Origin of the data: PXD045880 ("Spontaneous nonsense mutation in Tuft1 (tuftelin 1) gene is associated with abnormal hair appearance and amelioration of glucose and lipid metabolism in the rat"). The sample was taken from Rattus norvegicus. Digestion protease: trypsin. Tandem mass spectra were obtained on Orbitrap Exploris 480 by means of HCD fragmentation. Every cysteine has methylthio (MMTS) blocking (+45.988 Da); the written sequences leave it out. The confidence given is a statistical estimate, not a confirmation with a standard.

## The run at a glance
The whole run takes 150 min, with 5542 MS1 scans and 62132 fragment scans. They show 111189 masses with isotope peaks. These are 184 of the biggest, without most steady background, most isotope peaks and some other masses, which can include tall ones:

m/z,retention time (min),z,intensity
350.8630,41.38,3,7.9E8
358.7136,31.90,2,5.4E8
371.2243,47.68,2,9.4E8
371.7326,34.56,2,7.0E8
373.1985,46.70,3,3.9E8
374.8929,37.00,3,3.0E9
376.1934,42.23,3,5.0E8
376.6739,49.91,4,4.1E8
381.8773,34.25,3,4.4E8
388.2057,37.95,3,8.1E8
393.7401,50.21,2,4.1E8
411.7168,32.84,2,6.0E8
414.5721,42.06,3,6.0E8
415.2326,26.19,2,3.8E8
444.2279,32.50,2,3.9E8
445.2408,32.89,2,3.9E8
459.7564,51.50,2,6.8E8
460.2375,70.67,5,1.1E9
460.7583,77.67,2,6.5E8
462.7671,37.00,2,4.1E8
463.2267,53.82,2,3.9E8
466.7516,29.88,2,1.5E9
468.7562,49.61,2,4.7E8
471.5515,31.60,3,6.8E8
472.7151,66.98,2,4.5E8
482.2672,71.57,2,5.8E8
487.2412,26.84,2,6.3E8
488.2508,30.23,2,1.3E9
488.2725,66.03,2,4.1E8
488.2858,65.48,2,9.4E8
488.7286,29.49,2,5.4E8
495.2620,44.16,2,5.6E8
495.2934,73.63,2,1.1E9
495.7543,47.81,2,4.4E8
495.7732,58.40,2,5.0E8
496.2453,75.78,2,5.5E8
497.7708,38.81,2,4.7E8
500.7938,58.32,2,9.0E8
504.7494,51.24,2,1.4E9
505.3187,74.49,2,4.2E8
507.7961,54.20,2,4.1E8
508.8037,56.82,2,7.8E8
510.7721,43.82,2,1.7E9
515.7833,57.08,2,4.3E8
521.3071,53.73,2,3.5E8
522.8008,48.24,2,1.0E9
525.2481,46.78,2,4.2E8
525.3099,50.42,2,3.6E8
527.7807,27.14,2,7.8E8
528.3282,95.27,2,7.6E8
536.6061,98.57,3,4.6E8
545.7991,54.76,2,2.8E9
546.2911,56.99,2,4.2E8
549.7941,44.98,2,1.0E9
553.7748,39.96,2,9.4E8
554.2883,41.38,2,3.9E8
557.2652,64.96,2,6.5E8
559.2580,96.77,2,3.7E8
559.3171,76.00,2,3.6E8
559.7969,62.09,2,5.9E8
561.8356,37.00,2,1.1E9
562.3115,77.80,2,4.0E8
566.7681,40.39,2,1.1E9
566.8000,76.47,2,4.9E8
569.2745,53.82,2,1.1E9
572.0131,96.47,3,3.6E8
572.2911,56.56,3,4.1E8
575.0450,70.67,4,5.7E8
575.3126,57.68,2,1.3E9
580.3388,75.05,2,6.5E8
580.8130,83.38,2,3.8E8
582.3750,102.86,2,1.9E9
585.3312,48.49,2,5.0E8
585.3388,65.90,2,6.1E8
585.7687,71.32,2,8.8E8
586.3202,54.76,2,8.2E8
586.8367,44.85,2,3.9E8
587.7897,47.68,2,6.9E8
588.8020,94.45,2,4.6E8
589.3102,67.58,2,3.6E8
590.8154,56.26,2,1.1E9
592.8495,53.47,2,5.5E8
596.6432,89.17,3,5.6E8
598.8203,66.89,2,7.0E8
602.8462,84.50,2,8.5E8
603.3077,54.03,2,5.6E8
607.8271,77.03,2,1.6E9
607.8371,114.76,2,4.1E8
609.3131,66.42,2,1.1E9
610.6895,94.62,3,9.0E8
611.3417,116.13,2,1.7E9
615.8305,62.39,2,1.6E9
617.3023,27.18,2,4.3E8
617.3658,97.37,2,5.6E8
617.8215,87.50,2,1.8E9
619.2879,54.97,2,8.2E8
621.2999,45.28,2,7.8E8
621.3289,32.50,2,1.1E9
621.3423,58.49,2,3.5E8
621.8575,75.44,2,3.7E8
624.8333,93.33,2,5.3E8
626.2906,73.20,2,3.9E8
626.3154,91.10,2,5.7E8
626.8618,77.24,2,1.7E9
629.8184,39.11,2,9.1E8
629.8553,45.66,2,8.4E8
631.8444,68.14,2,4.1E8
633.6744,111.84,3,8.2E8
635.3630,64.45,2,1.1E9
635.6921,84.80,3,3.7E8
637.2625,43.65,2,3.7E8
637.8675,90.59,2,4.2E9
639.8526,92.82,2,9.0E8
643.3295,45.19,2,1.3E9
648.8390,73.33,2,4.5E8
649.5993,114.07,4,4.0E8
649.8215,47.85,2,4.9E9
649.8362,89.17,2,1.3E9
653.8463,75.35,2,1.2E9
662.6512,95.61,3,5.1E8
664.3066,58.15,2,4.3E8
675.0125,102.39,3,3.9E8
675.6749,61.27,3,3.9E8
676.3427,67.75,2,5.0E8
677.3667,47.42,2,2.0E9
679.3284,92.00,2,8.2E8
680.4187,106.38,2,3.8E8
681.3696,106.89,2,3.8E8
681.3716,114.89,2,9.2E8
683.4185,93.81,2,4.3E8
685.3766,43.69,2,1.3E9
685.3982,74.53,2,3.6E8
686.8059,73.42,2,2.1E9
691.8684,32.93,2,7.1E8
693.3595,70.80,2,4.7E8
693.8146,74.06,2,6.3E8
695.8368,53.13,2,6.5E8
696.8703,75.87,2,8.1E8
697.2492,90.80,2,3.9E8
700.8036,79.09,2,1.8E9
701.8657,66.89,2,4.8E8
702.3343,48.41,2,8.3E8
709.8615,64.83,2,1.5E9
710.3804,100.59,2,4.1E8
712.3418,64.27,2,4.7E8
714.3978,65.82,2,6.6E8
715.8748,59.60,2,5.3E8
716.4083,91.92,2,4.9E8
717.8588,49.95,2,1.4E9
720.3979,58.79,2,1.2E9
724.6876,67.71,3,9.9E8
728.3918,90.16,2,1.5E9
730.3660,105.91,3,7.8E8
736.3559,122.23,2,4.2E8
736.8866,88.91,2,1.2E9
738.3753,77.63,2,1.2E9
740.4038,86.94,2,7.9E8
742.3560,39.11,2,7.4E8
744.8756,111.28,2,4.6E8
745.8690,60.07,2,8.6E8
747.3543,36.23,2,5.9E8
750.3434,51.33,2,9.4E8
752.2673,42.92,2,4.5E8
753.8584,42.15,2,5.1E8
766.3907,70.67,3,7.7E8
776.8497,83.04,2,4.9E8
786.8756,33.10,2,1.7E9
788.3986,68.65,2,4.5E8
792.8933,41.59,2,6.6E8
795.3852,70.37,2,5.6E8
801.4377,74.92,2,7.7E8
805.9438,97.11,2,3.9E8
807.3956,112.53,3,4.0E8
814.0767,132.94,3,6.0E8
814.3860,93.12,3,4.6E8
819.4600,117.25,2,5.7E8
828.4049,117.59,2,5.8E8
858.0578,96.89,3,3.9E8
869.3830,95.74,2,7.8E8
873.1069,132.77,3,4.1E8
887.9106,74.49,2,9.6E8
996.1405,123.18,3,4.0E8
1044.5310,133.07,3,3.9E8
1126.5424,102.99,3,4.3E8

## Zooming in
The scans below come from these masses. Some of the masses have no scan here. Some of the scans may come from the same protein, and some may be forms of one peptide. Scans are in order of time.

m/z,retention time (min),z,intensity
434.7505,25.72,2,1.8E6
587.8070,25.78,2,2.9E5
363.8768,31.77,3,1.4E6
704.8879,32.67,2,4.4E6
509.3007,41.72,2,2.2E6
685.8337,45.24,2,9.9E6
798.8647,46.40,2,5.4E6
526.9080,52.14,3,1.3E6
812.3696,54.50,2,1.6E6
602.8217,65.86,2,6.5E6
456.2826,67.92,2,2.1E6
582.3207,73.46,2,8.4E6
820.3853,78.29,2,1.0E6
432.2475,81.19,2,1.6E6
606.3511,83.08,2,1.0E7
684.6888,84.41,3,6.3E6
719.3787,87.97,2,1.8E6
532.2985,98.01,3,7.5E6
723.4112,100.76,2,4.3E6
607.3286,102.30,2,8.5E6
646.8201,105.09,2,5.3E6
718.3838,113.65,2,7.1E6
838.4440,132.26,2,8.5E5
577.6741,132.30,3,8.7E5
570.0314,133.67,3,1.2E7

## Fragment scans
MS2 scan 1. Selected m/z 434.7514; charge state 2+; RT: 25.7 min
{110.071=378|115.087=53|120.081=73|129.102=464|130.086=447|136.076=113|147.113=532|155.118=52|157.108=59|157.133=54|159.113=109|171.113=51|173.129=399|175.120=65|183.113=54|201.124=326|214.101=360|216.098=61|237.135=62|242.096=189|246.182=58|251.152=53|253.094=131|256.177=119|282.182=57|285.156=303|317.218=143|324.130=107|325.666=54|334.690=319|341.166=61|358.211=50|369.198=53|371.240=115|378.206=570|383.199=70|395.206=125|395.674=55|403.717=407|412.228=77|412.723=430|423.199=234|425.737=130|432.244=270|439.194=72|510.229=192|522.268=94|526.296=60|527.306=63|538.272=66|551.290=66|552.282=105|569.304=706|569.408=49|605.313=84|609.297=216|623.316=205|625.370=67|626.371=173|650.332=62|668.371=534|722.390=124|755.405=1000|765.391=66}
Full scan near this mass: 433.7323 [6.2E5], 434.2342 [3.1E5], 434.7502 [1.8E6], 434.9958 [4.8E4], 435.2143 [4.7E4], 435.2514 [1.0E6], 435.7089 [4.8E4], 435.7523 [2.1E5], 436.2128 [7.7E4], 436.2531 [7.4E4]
Marked peaks:
147.113  y1 +K
246.182  y2 +V
317.218  y3 +A
432.244  y4 +D
569.304  y5 +H
285.156  y5²⁺
668.371  y6 +V
334.690  y6²⁺
755.405  y7 +S
378.206  y7²⁺
201.124  b2 +LS
552.282  b5 +VHD
623.316  b6 +A
722.390  b7 +V
129.102  y1-H2O
130.086  y1-NH3
551.290  y5-H2O
369.198  y7-H2O²⁺
183.113  b2-H2O
282.182  b3-H2O
173.129  a2
171.113  internal AV
237.135  internal VH
253.094  internal HD
324.130  internal HDA
423.199  internal VHDA
439.194  internal SVHD
110.071  H immonium
Match: LSVHDAVK, probability 0.99
From: Epiplakin 1 (Eppk1, A0A8I6AHY5)

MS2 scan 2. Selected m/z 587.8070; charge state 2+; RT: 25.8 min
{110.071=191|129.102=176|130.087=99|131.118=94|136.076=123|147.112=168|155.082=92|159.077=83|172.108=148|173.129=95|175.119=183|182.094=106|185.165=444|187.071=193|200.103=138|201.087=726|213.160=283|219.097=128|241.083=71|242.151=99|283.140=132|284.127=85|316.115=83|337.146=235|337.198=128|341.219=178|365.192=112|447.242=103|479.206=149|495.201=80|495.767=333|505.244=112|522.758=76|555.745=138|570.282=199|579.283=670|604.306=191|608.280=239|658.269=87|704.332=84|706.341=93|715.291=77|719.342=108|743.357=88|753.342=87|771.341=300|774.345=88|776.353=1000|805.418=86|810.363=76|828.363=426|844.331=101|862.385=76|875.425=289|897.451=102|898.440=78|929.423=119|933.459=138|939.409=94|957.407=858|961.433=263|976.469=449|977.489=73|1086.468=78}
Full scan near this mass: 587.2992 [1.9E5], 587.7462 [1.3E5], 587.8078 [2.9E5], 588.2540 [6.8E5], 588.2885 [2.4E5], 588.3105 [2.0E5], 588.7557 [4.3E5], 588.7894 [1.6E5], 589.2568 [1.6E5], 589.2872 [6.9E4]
Marked peaks:
147.112  y1 +K
706.341  y5
805.418  y6 +V
933.459  y7 +Q
242.151  b2 +LQ
897.451  b7
129.102  y1-H2O
130.087  y1-NH3
522.758  y8-NH3²⁺
579.283  parent-NH3²⁺
110.071  H immonium
136.076  Y immonium
Match: LQQVHQYMK, probability 0.98
From: Apolipoprotein B-100 (Apob, Q7TMA5)

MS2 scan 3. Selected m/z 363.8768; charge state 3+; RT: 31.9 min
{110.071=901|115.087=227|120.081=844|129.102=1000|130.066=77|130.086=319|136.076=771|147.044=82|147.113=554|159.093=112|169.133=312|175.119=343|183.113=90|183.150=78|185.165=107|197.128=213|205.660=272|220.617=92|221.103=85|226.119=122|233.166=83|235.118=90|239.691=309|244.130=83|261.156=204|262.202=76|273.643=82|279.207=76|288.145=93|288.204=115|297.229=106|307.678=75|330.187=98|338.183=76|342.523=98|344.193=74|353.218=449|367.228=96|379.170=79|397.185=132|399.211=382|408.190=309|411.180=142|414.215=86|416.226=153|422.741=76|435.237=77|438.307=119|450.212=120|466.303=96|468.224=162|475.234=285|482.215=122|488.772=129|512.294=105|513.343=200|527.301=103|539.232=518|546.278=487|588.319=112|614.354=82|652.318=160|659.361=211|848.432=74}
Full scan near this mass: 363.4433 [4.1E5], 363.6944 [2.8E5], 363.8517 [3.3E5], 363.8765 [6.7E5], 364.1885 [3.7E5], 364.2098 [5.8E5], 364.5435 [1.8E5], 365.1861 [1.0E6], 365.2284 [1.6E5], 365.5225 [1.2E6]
Marked peaks:
147.113  y1 +K
261.156  y2 +N
408.190  y3 +M(+15.99)
539.232  y4 +M
652.318  y5 +L
848.432  y7 +PV
488.772  y8²⁺ +K
438.307  b4
129.102  y1-H2O
130.086  y1-NH3
244.130  y2-NH3
344.193  y3-CH4SO
475.234  y4-CH4SO
588.319  y5-CH4SO
Match: IKPVLMM(+15.99)NK, probability 0.95
From: Elongation factor 2 (Eef2, P05197)

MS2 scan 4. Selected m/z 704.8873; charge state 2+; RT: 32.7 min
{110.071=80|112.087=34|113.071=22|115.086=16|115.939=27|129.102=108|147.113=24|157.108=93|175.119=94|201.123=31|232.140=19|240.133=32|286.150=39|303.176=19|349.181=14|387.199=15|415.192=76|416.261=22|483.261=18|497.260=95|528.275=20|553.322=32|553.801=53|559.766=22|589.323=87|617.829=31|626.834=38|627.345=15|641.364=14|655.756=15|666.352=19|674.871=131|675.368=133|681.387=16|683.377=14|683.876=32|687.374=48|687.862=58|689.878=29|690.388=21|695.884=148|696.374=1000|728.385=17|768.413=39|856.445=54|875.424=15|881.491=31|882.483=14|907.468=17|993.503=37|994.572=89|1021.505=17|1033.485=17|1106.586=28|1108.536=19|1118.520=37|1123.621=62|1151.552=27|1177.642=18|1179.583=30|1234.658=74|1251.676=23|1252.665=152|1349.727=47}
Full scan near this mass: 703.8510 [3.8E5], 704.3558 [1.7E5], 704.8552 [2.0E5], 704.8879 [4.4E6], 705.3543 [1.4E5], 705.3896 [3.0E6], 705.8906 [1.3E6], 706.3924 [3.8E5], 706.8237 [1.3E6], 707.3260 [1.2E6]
Marked peaks:
175.119  y1 +R
232.140  y2 +G
303.176  y3 +A
416.261  y4 +L
553.322  y5 +H
681.387  y6 +Q
768.413  y7 +S
881.491  y8 +L
994.572  y9 +L
1123.621  y10 +E
1252.665  y11 +E
626.834  y11²⁺
286.150  b2 +RE
415.192  b3 +E
528.275  b4 +L
641.364  b5 +L
728.385  b6 +S
856.445  b7 +Q
993.503  b8 +H
497.260  b8²⁺
1106.586  b9 +L
553.801  b9²⁺
1177.642  b10 +A
589.323  b10²⁺
1234.658  b11 +G
617.829  b11²⁺
157.108  y1-H2O
387.199  a3
695.884  parent-H2O²⁺
696.374  parent-NH3²⁺
201.123  internal LS
110.071  H immonium
112.087  R-NH3 immonium
Match: REELLSQHLAGR, probability 0.99
From: Epiplakin 1 (Eppk1, A0A8I6AHY5)

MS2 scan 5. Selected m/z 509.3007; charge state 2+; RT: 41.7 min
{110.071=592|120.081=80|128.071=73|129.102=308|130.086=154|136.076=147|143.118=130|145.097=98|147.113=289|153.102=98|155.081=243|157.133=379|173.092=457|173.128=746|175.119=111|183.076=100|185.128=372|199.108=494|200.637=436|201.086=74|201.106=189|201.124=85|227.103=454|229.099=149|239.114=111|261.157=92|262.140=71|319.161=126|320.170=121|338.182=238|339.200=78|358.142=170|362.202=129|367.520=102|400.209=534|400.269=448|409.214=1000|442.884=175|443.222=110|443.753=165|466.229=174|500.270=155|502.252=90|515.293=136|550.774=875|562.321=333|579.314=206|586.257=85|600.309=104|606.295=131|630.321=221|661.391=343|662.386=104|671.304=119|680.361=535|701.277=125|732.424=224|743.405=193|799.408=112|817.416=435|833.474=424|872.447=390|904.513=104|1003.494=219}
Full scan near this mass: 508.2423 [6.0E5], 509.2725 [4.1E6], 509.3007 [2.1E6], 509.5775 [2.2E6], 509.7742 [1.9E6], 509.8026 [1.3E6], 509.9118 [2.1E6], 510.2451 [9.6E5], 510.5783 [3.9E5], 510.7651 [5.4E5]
Marked peaks:
147.113  y1 +K
261.157  y2 +N
362.202  y3 +T
562.321  y5 +SL
661.391  y6 +V
732.424  y7 +A
833.474  y8 +T
904.513  y9 +A
185.128  b2 +LA
129.102  y1-H2O
130.086  y1-NH3
443.753  y9-H2O²⁺
339.200  b4-H2O
157.133  a2
Match: LATAVSLTNK, probability 0.99
From: Apolipoprotein B-100 (Apob, Q7TMA5)
Another precursor seems to contribute: EAPEPMELDDPKR (3+, m/z 509.58): y1 175.119, b2 201.086, y3 400.269, y4 515.293, y5 630.321, y6 743.405, y7 872.447, y8 1003.494

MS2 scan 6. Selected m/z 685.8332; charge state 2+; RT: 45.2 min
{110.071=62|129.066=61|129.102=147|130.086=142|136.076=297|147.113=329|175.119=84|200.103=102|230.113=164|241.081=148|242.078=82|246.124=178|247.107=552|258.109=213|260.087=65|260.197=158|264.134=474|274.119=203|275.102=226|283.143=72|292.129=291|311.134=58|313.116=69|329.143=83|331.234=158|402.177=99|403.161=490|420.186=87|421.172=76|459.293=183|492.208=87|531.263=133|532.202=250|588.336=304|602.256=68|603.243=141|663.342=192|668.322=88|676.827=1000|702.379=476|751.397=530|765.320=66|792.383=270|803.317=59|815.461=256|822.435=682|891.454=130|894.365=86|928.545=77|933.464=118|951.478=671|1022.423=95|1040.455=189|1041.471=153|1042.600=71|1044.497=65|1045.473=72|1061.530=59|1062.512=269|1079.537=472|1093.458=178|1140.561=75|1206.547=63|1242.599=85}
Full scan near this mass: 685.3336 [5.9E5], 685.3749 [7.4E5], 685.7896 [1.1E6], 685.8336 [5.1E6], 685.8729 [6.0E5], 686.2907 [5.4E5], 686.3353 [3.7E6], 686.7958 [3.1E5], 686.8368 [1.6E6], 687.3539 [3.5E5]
Marked peaks:
147.113  y1 +K
260.197  y2 +L
331.234  y3 +A
459.293  y4 +Q
588.336  y5 +E
751.397  y6 +Y
822.435  y7 +A
951.478  y8 +E
1079.537  y9 +Q
1242.599  y10 +Y
292.129  b2 +QY
420.186  b3 +Q
129.102  y1-H2O
130.086  y1-NH3
933.464  y8-H2O
1061.530  y9-H2O
1062.512  y9-NH3
531.263  y9-H2O²⁺
274.119  b2-H2O
275.102  b2-NH3
402.177  b3-H2O
403.161  b3-NH3
532.202  b4-NH3
602.256  b5-H2O
603.243  b5-NH3
765.320  b6-H2O
894.365  b7-H2O
1022.423  b8-H2O
1093.458  b9-H2O
1206.547  b10-H2O
264.134  a2
676.827  parent-H2O²⁺
200.103  internal QA
230.113  internal QE-CO
258.109  internal QE
311.134  internal QEA-H2O
329.143  internal QEA
421.172  internal YQE
492.208  internal YQEA
136.076  Y immonium
Match: QYQEAYEQALK, probability 0.99
From: Annexin A3 (Anxa3, P14669)

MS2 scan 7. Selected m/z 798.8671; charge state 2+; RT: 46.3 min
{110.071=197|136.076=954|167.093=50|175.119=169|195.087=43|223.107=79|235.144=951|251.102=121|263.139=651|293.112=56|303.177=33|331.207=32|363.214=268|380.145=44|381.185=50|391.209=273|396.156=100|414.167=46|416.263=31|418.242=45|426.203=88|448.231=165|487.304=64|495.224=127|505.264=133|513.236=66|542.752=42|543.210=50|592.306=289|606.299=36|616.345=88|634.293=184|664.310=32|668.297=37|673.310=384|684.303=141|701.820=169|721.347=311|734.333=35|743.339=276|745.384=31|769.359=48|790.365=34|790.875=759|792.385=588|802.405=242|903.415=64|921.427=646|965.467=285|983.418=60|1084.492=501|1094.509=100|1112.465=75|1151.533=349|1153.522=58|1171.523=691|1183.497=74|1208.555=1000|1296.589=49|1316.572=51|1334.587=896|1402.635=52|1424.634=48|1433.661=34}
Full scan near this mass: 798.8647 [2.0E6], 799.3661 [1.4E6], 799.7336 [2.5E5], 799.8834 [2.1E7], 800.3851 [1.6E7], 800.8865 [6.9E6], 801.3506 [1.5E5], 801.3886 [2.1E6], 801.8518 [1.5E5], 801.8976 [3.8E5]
Marked peaks:
175.119  y1 +R
331.207  y3 +GV
418.242  y4 +S
592.306  y6 +SS
721.347  y7 +E
792.385  y8 +A
921.427  y9 +E
1084.492  y10 +Y
542.752  y10²⁺
1171.523  y11 +S
1334.587  y12 +Y
1433.661  y13 +V
263.139  b2 +YV
426.203  b3 +Y
513.236  b4 +S
903.415  y9-H2O
1153.522  y11-H2O
1316.572  y12-H2O
495.224  b4-H2O
235.144  a2
223.107  internal YS-CO
251.102  internal YS
293.112  internal YE
380.145  internal SYE
396.156  internal YSY-H2O
414.167  internal YSY
543.210  internal YSYE
136.076  Y immonium
Match: YVYSYEAESSSGVR, probability 0.99
From: Apolipoprotein B-100 (Apob, Q7TMA5)

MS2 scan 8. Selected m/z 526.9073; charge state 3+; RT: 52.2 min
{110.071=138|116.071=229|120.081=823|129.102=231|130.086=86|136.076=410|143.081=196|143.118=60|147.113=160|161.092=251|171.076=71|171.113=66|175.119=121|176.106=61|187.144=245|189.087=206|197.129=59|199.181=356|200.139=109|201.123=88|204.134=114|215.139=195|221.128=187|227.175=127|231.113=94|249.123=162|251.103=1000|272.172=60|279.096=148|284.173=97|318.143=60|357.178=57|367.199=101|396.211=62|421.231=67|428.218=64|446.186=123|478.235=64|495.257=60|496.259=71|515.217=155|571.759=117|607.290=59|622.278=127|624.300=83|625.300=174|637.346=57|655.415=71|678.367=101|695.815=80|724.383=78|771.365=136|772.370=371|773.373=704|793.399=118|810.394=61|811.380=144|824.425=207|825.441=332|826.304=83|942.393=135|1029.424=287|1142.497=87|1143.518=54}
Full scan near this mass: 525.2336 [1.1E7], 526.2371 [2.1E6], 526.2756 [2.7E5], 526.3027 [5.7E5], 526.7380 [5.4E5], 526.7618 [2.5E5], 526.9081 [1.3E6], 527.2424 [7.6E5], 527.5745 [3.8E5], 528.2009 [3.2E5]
Marked peaks:
147.113  y1 +K
284.173  y2 +H
421.231  y3 +H
678.367  y6 +GSL
793.399  y7 +D
942.393  y8 +C
1029.424  y9 +S
515.217  y9²⁺
1142.497  y10 +L
571.759  y10²⁺
622.278  y11²⁺ +T
695.815  y12²⁺ +F
189.087  b2 +ST
129.102  y1-H2O
130.086  y1-NH3
171.076  b2-H2O
318.143  b3-H2O
161.092  a2
110.071  H immonium
120.081  F immonium
Match: STFTLSCDGSLHHK, probability 0.99
From: Apolipoprotein B-100 (Apob, Q7TMA5)

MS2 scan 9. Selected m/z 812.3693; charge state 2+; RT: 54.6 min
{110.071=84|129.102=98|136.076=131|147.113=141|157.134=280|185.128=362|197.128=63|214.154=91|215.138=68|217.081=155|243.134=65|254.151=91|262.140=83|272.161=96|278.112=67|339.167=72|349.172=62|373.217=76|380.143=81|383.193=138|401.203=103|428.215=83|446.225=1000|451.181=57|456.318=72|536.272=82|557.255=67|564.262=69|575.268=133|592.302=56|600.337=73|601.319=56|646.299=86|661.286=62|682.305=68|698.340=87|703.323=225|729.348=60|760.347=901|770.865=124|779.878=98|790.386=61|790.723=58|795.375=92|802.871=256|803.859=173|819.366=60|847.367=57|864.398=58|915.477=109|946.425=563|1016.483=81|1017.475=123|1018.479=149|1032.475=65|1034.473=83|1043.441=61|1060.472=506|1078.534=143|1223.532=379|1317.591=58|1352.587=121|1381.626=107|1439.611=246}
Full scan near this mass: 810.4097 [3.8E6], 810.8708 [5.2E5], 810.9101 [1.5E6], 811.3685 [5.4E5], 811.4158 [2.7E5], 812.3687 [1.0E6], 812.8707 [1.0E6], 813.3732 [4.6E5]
Marked peaks:
147.113  y1 +K
262.140  y2 +D
349.172  y3 +S
446.225  y4 +P
575.268  y5 +E
646.299  y6 +A
703.323  y7 +G
760.347  y8 +G
946.425  y9 +W
1060.472  y10 +N
1223.532  y11 +Y
1352.587  y12 +E
1439.611  y13 +S
185.128  b2 +LA
272.161  b3 +S
401.203  b4 +E
564.262  b5 +Y
864.398  b7 +NW
129.102  y1-H2O
428.215  y4-H2O
557.255  y5-H2O
1043.441  y10-NH3
254.151  b3-H2O
383.193  b4-H2O
661.286  b6-NH3
847.367  b7-NH3
157.134  a2
536.272  a5
803.859  parent-NH3²⁺
217.081  internal SE
278.112  internal YN
380.143  internal SEY
451.181  internal ASEY
136.076  Y immonium
Match: LASEYNWGGAEPSDK, probability 0.99
From: N-terminal kinase-like protein (Scyl1, Q5M9F8)

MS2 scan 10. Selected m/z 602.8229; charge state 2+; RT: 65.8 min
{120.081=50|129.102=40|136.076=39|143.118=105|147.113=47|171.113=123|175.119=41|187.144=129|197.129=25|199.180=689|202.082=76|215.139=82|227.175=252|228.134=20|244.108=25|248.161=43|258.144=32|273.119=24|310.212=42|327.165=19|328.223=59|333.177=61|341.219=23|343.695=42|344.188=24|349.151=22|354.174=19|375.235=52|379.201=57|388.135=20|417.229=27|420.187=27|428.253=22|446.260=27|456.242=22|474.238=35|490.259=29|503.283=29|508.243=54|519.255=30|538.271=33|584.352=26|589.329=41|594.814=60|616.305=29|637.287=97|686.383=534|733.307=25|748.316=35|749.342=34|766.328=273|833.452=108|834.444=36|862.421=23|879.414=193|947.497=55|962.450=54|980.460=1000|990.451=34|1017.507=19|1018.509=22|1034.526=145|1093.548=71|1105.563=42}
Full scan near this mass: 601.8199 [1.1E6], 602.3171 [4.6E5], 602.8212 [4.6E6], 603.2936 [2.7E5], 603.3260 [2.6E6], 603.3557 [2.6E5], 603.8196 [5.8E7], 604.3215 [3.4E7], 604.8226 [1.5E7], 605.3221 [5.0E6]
Marked peaks:
175.119  y1 +R
375.235  y3 +LS
490.259  y4 +D
589.329  y5 +V
686.383  y6 +P
343.695  y6²⁺
833.452  y7 +F
417.229  y7²⁺
947.497  y8 +N
1034.526  y9 +S
1105.563  y10 +A
171.113  b2 +VA
258.144  b3 +S
519.255  b5 +NF
616.305  b6 +P
1017.507  y9-NH3
354.174  b4-H2O
143.118  a2
273.119  internal ASN
349.151  internal SNF
420.187  internal ASNF
120.081  F immonium
1018.509  y9-NH3+i
Match: VASNFPVDLSR, probability 0.99
From: Apolipoprotein B-100 (Apob, Q7TMA5)
Another precursor seems to contribute: LITLEEEMTK (2+, m/z 603.82): y1 147.113, b2 227.175, y2 248.161, b3 328.223, y3 379.201, y4 508.243, y5 637.287, y6 766.328, y7 879.414, y8 980.460, y9 1093.548

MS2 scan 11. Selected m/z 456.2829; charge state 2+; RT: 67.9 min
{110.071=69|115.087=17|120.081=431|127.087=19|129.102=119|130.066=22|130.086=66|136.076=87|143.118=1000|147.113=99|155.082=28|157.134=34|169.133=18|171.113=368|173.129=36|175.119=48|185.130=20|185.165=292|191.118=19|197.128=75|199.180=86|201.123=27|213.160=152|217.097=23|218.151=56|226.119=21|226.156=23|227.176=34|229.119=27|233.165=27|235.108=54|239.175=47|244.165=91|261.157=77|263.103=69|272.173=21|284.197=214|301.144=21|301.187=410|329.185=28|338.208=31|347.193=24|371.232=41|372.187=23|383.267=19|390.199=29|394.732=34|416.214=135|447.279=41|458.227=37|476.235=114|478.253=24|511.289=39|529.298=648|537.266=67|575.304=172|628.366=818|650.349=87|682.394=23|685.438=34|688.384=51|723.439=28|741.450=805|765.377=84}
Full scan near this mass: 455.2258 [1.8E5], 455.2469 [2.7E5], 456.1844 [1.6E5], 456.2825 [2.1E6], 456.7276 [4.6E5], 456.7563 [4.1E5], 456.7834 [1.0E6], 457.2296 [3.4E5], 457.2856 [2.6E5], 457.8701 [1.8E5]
Marked peaks:
147.113  y1 +K
244.165  y2 +P
301.187  y3 +G
416.214  y4 +D
529.298  y5 +L
628.366  y6 +V
741.450  y7 +L
371.232  y7²⁺
171.113  b2 +GL
284.197  b3 +L
383.267  b4 +V
129.102  y1-H2O
130.086  y1-NH3
226.156  y2-H2O
511.289  y5-H2O
723.439  y7-H2O
143.118  a2
447.279  parent-H2O²⁺
127.087  internal GP-CO
155.082  internal GP
185.165  internal LV-CO
199.180  internal LL-CO
201.123  internal LD-CO
213.160  internal LV
227.176  internal LL
229.119  internal LD
Match: GLLVLDGPK, probability 0.99
From: Cytochrome P450 4B1 (Cyp4b1, P15129)

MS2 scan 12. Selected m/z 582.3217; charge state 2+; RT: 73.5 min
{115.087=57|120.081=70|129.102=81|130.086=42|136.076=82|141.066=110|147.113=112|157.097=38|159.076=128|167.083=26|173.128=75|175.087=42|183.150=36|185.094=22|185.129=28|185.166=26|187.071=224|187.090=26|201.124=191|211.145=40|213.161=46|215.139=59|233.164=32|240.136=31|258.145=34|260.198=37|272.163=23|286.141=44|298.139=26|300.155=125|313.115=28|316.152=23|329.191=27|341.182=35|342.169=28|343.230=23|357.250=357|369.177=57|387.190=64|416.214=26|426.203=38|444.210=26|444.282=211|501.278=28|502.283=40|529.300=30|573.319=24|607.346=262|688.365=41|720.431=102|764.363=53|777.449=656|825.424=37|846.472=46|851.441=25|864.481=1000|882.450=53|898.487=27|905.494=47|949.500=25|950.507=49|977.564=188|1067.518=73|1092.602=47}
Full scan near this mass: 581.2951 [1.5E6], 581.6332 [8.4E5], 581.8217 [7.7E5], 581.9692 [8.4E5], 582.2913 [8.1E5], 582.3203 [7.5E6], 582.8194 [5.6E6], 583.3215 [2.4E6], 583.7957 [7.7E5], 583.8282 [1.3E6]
Marked peaks:
147.113  y1 +K
260.198  y2 +I
357.250  y3 +P
444.282  y4 +S
607.346  y5 +Y
720.431  y6 +L
777.449  y7 +G
864.481  y8 +S
977.564  y9 +L
1092.602  y10 +D
187.071  b2 +AD
300.155  b3 +L
387.190  b4 +S
444.210  b5 +G
129.102  y1-H2O
130.086  y1-NH3
846.472  y8-H2O
369.177  b4-H2O
426.203  b5-H2O
159.076  a2
272.163  a3
416.214  a5
573.319  parent-H2O²⁺
157.097  internal SP-CO
167.083  internal SP-H2O
173.128  internal LS-CO
183.150  internal PI-CO
185.094  internal SP
201.124  internal LS
211.145  internal PI
240.136  internal LSG-H2O
258.145  internal LSG
298.139  internal DLS-H2O
316.152  internal DLS
136.076  Y immonium
Match: ADLSGLYSPIK, probability 0.99
From: Apolipoprotein B-100 (Apob, Q7TMA5)

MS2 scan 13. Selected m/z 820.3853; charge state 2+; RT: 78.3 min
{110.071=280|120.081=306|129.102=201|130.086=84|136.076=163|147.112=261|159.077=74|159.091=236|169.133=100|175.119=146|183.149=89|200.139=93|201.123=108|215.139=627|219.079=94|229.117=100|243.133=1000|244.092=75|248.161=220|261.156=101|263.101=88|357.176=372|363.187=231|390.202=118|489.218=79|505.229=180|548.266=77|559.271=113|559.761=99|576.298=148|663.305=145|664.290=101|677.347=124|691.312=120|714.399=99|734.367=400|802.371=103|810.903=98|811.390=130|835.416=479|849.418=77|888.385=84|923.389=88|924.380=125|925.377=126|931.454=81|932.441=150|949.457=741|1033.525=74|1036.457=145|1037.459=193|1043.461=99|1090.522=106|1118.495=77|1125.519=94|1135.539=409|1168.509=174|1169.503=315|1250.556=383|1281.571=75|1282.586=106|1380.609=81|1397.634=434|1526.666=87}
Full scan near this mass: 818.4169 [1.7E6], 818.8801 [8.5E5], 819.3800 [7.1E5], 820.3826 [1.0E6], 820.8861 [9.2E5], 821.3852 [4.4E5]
Marked peaks:
147.112  y1 +K
248.161  y2 +T
363.187  y3 +D
576.298  y5 +NV
677.347  y6 +T
734.367  y7 +G
835.416  y8 +T
949.457  y9 +N
1135.539  y10 +W
1250.556  y11 +D
1397.634  y12 +F
1526.666  y13 +E
243.133  b2 +IE
390.202  b3 +F
505.229  b4 +D
691.312  b5 +W
129.102  y1-H2O
130.086  y1-NH3
559.271  y5-NH3
931.454  y9-H2O
559.761  y10-NH3²⁺
1380.609  y12-NH3
888.385  b7-H2O
215.139  a2
159.077  internal TG
263.101  internal FD
120.081  F immonium
159.091  W immonium
Match: IEFDWNTGTNVDTK, probability 0.99
From: Apolipoprotein B-100 (Apob, Q7TMA5)

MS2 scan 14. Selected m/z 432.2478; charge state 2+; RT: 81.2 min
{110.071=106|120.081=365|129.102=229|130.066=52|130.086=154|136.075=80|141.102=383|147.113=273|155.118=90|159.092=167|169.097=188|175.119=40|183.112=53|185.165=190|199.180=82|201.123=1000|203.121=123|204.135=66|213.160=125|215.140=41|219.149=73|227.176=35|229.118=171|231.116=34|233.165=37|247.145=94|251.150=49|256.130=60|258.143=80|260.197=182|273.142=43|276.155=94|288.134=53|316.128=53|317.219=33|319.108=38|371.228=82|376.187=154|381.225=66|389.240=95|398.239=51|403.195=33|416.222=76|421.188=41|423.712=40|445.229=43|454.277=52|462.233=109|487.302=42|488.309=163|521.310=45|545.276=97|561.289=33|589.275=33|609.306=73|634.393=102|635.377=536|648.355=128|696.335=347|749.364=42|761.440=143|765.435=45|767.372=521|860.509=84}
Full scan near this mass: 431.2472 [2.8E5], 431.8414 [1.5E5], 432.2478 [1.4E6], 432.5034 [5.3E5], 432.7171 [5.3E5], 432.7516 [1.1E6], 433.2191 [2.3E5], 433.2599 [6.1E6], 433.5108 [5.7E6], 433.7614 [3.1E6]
Marked peaks:
147.113  y1 +K
260.197  y2 +L
389.240  y3 +E
488.309  y4 +V
635.377  y5 +F
229.118  b2 +DL
376.187  b3 +F
129.102  y1-H2O
130.086  y1-NH3
371.228  y3-H2O
201.123  a2
120.081  F immonium
Match: DLFVELK, probability 0.80
From: Glypican 4 (Gpc4, Q642B0), if the peptide is right
Another precursor seems to contribute: VMLFGLGK (2+, m/z 432.75): y2 204.135, b2 231.116, y3 317.219, y5 521.310, y6 634.393, y7 765.435

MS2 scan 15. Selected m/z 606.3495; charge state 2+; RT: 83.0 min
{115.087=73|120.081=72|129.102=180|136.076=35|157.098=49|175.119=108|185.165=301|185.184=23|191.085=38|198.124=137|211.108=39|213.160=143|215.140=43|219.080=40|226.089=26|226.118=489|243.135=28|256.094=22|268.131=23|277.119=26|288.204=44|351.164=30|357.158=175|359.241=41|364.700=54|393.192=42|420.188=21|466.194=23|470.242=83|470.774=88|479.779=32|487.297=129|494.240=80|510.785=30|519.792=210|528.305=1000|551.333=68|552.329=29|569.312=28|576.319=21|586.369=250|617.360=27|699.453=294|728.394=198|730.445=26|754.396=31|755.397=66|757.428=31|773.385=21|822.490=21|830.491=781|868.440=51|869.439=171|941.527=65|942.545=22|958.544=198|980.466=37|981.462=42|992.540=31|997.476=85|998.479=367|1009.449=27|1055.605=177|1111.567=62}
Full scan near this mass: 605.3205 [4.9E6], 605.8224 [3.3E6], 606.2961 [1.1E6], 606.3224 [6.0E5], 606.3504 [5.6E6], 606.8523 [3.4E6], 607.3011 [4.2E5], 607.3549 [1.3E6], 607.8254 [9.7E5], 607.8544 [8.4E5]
Marked peaks:
175.119  y1 +R
288.204  y2 +I
359.241  y3 +A
487.297  y4 +Q
586.369  y5 +V
699.453  y6 +I
830.491  y7 +M
958.544  y8 +Q
479.779  y8²⁺
1055.605  y9 +P
528.305  y9²⁺
157.098  b2 +GV
941.527  y8-NH3
519.792  y9-NH3²⁺
129.102  a2
185.165  internal IV-CO
198.124  internal PQ-CO
213.160  internal IV
226.118  internal PQ
357.158  internal PQM
470.242  internal PQMI
569.312  internal PQMIV
Match: GVPQMIVQAIR, probability 0.99
From: Apolipoprotein B-100 (Apob, Q7TMA5)

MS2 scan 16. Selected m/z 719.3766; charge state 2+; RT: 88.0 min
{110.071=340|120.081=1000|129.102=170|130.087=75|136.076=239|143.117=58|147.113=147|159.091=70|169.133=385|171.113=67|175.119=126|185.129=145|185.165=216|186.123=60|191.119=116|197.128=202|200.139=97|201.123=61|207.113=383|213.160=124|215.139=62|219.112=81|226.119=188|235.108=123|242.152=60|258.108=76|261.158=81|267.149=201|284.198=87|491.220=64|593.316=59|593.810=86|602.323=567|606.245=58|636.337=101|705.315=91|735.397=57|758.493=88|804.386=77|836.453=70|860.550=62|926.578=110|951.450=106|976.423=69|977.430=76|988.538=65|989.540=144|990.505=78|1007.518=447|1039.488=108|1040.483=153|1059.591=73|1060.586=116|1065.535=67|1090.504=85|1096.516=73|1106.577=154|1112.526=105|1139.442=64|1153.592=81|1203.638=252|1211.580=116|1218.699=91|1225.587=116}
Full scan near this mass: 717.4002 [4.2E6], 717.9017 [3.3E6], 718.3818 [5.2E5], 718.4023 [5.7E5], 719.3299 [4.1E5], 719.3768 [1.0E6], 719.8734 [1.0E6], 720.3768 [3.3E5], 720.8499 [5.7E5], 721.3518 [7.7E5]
Marked peaks:
147.113  y1 +K
261.158  y2 +N
636.337  y5 +FDL
836.453  y7 +TV
1007.518  y9 +GN
1106.577  y10 +V
1203.638  y11 +P
602.323  y11²⁺
235.108  b2 +SF
129.102  y1-H2O
130.087  y1-NH3
593.316  y11-H2O²⁺
593.810  y11-NH3²⁺
207.113  a2
169.133  internal PV-CO
197.128  internal PV
201.123  internal TV
120.081  F immonium
Match: SFPVGNTVFDLNK, probability 0.99
From: Apolipoprotein B-100 (Apob, Q7TMA5)

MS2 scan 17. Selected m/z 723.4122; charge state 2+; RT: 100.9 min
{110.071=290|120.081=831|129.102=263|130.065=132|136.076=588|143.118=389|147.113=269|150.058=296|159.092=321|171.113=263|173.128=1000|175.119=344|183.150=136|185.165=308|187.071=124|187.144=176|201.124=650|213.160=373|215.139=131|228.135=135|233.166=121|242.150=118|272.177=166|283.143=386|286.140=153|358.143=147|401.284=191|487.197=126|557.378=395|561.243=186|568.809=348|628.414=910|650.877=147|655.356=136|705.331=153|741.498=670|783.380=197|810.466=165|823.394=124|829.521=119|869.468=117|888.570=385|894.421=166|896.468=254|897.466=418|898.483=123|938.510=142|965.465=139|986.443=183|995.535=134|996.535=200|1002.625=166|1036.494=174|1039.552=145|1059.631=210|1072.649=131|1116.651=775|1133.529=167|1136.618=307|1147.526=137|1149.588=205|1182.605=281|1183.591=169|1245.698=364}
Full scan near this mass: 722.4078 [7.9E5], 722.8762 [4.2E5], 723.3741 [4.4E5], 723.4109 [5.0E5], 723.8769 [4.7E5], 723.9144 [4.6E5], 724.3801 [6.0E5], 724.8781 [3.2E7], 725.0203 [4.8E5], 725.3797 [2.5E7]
Marked peaks:
175.119  y1 +R
401.284  y3 +LI
557.378  y5 +GV
628.414  y6 +A
741.498  y7 +I
888.570  y8 +F
1059.631  y10 +GN
1116.651  y11 +G
1245.698  y12 +E
201.124  b2 +SL
705.331  b7
173.128  a2
185.165  internal VL-CO
187.071  internal EG
213.160  internal VL
228.135  internal AGV
242.150  internal IAG
120.081  F immonium
Match: SLEGGNFIAGVLIR, probability 0.99
From: Epiplakin 1 (Eppk1, A0A8I6AHY5)

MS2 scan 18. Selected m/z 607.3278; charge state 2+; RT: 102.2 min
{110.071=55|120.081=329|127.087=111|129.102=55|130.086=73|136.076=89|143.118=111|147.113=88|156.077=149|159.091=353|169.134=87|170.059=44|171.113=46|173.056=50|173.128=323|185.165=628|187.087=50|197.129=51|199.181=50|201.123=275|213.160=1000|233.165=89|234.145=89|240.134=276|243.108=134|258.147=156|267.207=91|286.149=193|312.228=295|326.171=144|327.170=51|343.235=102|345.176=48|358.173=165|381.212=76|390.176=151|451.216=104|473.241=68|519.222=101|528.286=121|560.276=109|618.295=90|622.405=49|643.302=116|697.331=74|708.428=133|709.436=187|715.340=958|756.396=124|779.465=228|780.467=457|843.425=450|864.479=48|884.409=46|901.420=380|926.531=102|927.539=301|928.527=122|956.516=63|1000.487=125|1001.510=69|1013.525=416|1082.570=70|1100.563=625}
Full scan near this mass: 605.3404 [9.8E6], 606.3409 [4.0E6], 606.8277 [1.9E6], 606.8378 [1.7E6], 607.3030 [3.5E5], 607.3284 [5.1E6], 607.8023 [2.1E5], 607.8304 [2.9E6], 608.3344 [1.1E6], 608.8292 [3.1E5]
Marked peaks:
147.113  y1 +K
234.145  y2 +S
381.212  y3 +F
528.286  y4 +F
643.302  y5 +D
756.396  y6 +L
843.425  y7 +S
956.516  y8 +L
1013.525  y9 +G
1100.563  y10 +S
201.123  b2 +IS
258.147  b3 +G
129.102  y1-H2O
130.086  y1-NH3
1082.570  y10-H2O
240.134  b3-H2O
173.128  a2
345.176  internal SGLS
120.081  F immonium
Match: ISGLSLDFFSK, probability 0.99
From: Apolipoprotein B-100 (Apob, Q7TMA5)

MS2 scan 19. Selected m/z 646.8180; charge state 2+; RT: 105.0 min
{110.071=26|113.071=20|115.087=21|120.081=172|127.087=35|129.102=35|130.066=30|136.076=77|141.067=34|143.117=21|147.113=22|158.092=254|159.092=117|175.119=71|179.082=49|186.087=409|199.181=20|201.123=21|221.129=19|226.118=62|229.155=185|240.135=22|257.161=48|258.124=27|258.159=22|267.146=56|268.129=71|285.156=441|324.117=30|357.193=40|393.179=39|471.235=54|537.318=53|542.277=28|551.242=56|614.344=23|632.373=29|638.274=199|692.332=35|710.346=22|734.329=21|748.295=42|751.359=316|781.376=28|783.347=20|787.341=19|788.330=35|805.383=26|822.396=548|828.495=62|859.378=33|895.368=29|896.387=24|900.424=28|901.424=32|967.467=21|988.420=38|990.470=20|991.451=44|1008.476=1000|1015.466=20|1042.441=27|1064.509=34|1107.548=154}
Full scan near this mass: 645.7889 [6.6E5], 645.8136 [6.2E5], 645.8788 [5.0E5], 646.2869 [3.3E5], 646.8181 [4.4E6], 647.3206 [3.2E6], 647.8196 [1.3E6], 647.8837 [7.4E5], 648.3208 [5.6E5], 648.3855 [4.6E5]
Marked peaks:
175.119  y1 +R
324.117  y2 +C
551.242  y4 +NL
638.274  y5 +S
751.359  y6 +L
822.396  y7 +A
1008.476  y8 +W
1107.548  y9 +V
186.087  b2 +NA
285.156  b3 +V
471.235  b4 +W
542.277  b5 +A
734.329  y6-NH3
990.470  y8-H2O
991.451  y8-NH3
267.146  b3-H2O
268.129  b3-NH3
158.092  a2
257.161  a3
201.123  internal LS
258.124  internal WA
357.193  internal AVW
159.092  W immonium
Match: NAVWALSNLCR, probability 0.99
From: Importin subunit alpha-5 (Kpna1, P83953) (or a close relative)

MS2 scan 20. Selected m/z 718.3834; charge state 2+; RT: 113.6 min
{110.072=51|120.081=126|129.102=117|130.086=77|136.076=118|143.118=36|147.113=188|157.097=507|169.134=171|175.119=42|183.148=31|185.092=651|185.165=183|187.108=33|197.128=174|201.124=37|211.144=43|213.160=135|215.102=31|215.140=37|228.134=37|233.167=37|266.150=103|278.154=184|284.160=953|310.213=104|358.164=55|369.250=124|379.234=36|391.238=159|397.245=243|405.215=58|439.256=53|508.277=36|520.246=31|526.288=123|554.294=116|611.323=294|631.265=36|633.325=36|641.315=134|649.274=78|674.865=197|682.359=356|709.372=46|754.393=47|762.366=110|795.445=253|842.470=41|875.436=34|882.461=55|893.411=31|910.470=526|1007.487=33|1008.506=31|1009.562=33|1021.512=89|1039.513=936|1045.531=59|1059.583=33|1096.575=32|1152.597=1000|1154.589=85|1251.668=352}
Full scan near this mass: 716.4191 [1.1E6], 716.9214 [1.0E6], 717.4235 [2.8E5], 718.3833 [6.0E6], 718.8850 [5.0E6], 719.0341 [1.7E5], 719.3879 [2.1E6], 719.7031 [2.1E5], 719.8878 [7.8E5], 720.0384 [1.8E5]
Marked peaks:
147.113  y1 +K
278.154  y2 +M
391.238  y3 +L
611.323  y5 +GY
682.359  y6 +A
795.445  y7 +I
910.470  y8 +D
1039.513  y9 +E
1152.597  y10 +L
1251.668  y11 +V
674.865  y12²⁺ +P
185.092  b2 +SP
284.160  b3 +V
397.245  b4 +L
526.288  b5 +E
641.315  b6 +D
754.393  b7 +I
882.461  b9 +AG
129.102  y1-H2O
130.086  y1-NH3
1021.512  y9-H2O
266.150  b3-H2O
379.234  b4-H2O
508.277  b5-H2O
157.097  a2
369.250  a4
709.372  parent-H2O²⁺
169.134  internal PV-CO
185.165  internal VL-CO
197.128  internal PV
213.160  internal VL
310.213  internal PVL
358.164  internal LED
405.215  internal IAGY
439.256  internal PVLE
136.076  Y immonium
Match: SPVLEDIAGYLMK, probability 0.99
From: Apolipoprotein B-100 (Apob, Q7TMA5)

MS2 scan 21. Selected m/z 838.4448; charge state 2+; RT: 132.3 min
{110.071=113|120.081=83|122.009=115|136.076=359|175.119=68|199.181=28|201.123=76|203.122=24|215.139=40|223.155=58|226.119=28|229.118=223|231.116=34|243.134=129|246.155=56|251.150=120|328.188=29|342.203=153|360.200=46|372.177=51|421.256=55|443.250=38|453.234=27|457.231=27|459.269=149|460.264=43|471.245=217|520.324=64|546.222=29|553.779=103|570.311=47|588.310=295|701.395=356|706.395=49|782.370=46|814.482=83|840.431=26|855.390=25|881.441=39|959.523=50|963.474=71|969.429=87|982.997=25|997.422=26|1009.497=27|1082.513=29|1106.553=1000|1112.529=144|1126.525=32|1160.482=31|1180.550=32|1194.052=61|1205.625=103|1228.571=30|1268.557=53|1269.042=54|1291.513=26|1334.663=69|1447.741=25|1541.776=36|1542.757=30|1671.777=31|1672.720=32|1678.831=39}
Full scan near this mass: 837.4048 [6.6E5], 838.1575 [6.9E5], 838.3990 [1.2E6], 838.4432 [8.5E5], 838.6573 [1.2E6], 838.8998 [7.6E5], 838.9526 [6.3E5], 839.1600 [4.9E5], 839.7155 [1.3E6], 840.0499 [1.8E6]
Marked peaks:
175.119  y1 +R
782.370  y6
881.441  y7 +V
1009.497  y8 +Q
1106.553  y9 +P
553.779  y9²⁺
1205.625  y10 +V
1334.663  y11 +E
1447.741  y12 +L
229.118  b2 +VE
342.203  b3 +L
471.245  b4 +E
570.311  b5 +V
453.234  b4-H2O
1126.525  b10-H2O
201.123  a2
443.250  a4
372.177  internal ELE
Match: VELEVPQVCTLIMR, probability 0.90
From: Apolipoprotein B-100 (Apob, Q7TMA5)

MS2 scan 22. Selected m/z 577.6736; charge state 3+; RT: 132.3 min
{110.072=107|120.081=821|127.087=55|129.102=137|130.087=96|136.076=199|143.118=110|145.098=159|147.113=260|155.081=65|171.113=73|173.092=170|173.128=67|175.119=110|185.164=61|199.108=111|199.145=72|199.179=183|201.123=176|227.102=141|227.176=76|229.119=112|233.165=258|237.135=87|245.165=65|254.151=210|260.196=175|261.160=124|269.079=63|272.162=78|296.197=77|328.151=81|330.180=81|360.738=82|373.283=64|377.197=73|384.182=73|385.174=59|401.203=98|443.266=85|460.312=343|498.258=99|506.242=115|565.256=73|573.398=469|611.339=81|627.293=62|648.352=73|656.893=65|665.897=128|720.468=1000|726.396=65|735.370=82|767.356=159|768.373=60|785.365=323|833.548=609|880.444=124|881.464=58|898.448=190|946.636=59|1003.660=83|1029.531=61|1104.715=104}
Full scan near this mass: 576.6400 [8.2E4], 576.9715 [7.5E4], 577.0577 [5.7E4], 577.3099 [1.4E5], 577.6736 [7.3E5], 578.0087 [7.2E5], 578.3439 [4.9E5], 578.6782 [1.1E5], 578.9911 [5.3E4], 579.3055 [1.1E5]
Marked peaks:
147.113  y1 +K
260.196  y2 +L
373.283  y3 +L
460.312  y4 +S
573.398  y5 +L
720.468  y6 +F
360.738  y6²⁺
833.548  y7 +L
946.636  y8 +L
1003.660  y9 +G
1104.715  y10 +T
665.897  y12²⁺ +PE
173.092  b2 +AT
272.162  b3 +V
401.203  b4 +E
498.258  b5 +P
627.293  b6 +E
785.365  b8 +TG
898.448  b9 +L
129.102  y1-H2O
130.087  y1-NH3
656.893  y12-H2O²⁺
155.081  b2-H2O
254.151  b3-H2O
767.356  b8-H2O
880.444  b9-H2O
145.098  a2
143.118  internal GL-CO
171.113  internal GL
173.128  internal TV-CO
199.108  internal EP-CO
199.179  internal LL-CO
201.123  internal TV
227.102  internal EP
227.176  internal LL
229.119  internal VE
233.165  internal LF-CO
261.160  internal LF
328.151  internal PET
385.174  internal PETG
611.339  internal PETGLL
120.081  F immonium
Match: ATVEPETGLLFLSLLK, probability 0.99
From: Epiplakin 1 (Eppk1, A0A8I6AHY5)

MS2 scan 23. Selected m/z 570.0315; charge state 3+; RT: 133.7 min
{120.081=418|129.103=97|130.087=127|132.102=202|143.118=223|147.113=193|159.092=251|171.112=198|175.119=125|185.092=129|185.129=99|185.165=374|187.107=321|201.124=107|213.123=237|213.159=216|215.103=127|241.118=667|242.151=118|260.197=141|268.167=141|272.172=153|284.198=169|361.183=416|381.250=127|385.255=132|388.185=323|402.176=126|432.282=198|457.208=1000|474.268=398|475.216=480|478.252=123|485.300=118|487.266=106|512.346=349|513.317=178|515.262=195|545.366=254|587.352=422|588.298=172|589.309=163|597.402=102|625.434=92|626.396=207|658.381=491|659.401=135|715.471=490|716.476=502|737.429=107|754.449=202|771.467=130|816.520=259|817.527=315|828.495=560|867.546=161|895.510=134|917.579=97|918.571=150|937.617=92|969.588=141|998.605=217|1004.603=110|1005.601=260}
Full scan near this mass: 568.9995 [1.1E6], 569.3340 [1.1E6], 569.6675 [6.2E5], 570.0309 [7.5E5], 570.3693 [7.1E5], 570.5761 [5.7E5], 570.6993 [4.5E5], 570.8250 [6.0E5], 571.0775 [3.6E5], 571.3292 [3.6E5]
Marked peaks:
175.119  y1 +R
361.183  y3 +GE
474.268  y4 +L
587.352  y5 +L
658.381  y6 +A
771.467  y7 +L
828.495  y8 +G
998.605  y10 +GI
213.159  b2 +LV
284.198  b3 +A
597.402  b6 +LSL
937.617  b10
754.449  y7-NH3
185.165  a2
242.151  internal GLA
Match: LVALSLLGIGLALLGER, probability 0.99
From: Serum paraoxonase/arylesterase 2 (Pon2, Q6AXM8)

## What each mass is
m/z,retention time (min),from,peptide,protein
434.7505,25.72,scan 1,LSVHDAVK,Eppk1
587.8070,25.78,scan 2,LQQVHQYMK,Apob
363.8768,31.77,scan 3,IKPVLMM(+15.99)NK,Eef2
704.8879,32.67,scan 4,REELLSQHLAGR,Eppk1
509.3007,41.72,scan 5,LATAVSLTNK,Apob
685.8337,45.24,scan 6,QYQEAYEQALK,Anxa3
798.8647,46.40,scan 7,YVYSYEAESSSGVR,Apob
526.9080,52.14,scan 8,STFTLSCDGSLHHK,Apob
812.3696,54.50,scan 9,LASEYNWGGAEPSDK,Scyl1
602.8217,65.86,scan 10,VASNFPVDLSR,Apob
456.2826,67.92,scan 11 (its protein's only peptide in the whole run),GLLVLDGPK,Cyp4b1 (rests on one peptide)
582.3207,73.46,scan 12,ADLSGLYSPIK,Apob
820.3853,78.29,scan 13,IEFDWNTGTNVDTK,Apob
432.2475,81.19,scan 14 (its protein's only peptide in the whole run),DLFVELK (uncertain),"Gpc4, if the peptide is right (rests on one peptide)"
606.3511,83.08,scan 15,GVPQMIVQAIR,Apob
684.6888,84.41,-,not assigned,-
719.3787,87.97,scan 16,SFPVGNTVFDLNK,Apob
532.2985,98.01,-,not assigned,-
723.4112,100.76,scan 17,SLEGGNFIAGVLIR,Eppk1
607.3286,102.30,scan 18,ISGLSLDFFSK,Apob
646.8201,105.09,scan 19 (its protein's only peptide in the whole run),NAVWALSNLCR,Kpna1 (or a close relative) (rests on one peptide)
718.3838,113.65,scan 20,SPVLEDIAGYLMK,Apob
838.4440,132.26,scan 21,VELEVPQVCTLIMR,Apob
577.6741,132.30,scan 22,ATVEPETGLLFLSLLK,Eppk1
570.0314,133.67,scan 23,LVALSLLGIGLALLGER,Pon2

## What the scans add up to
- Scans 1, 4, 17 and 22: 4 peptides of Epiplakin 1 (Eppk1, A0A8I6AHY5). These scans cover residues 1306-1313, 1574-1587, 2660-2671 and 4472-4487 of its 4488 residues.
- Scans 2, 5, 7, 8, 10, 12, 13, 15, 16, 18, 20 and 21: 12 peptides of Apolipoprotein B-100 (Apob, Q7TMA5). These scans cover residues 39-52, 67-80, 448-460, 796-806, 1162-1175, 1177-1187, 1384-1397, 1727-1737, 1982-1992, 3358-3367, 3763-3775 and 4282-4290 of its 4743 residues.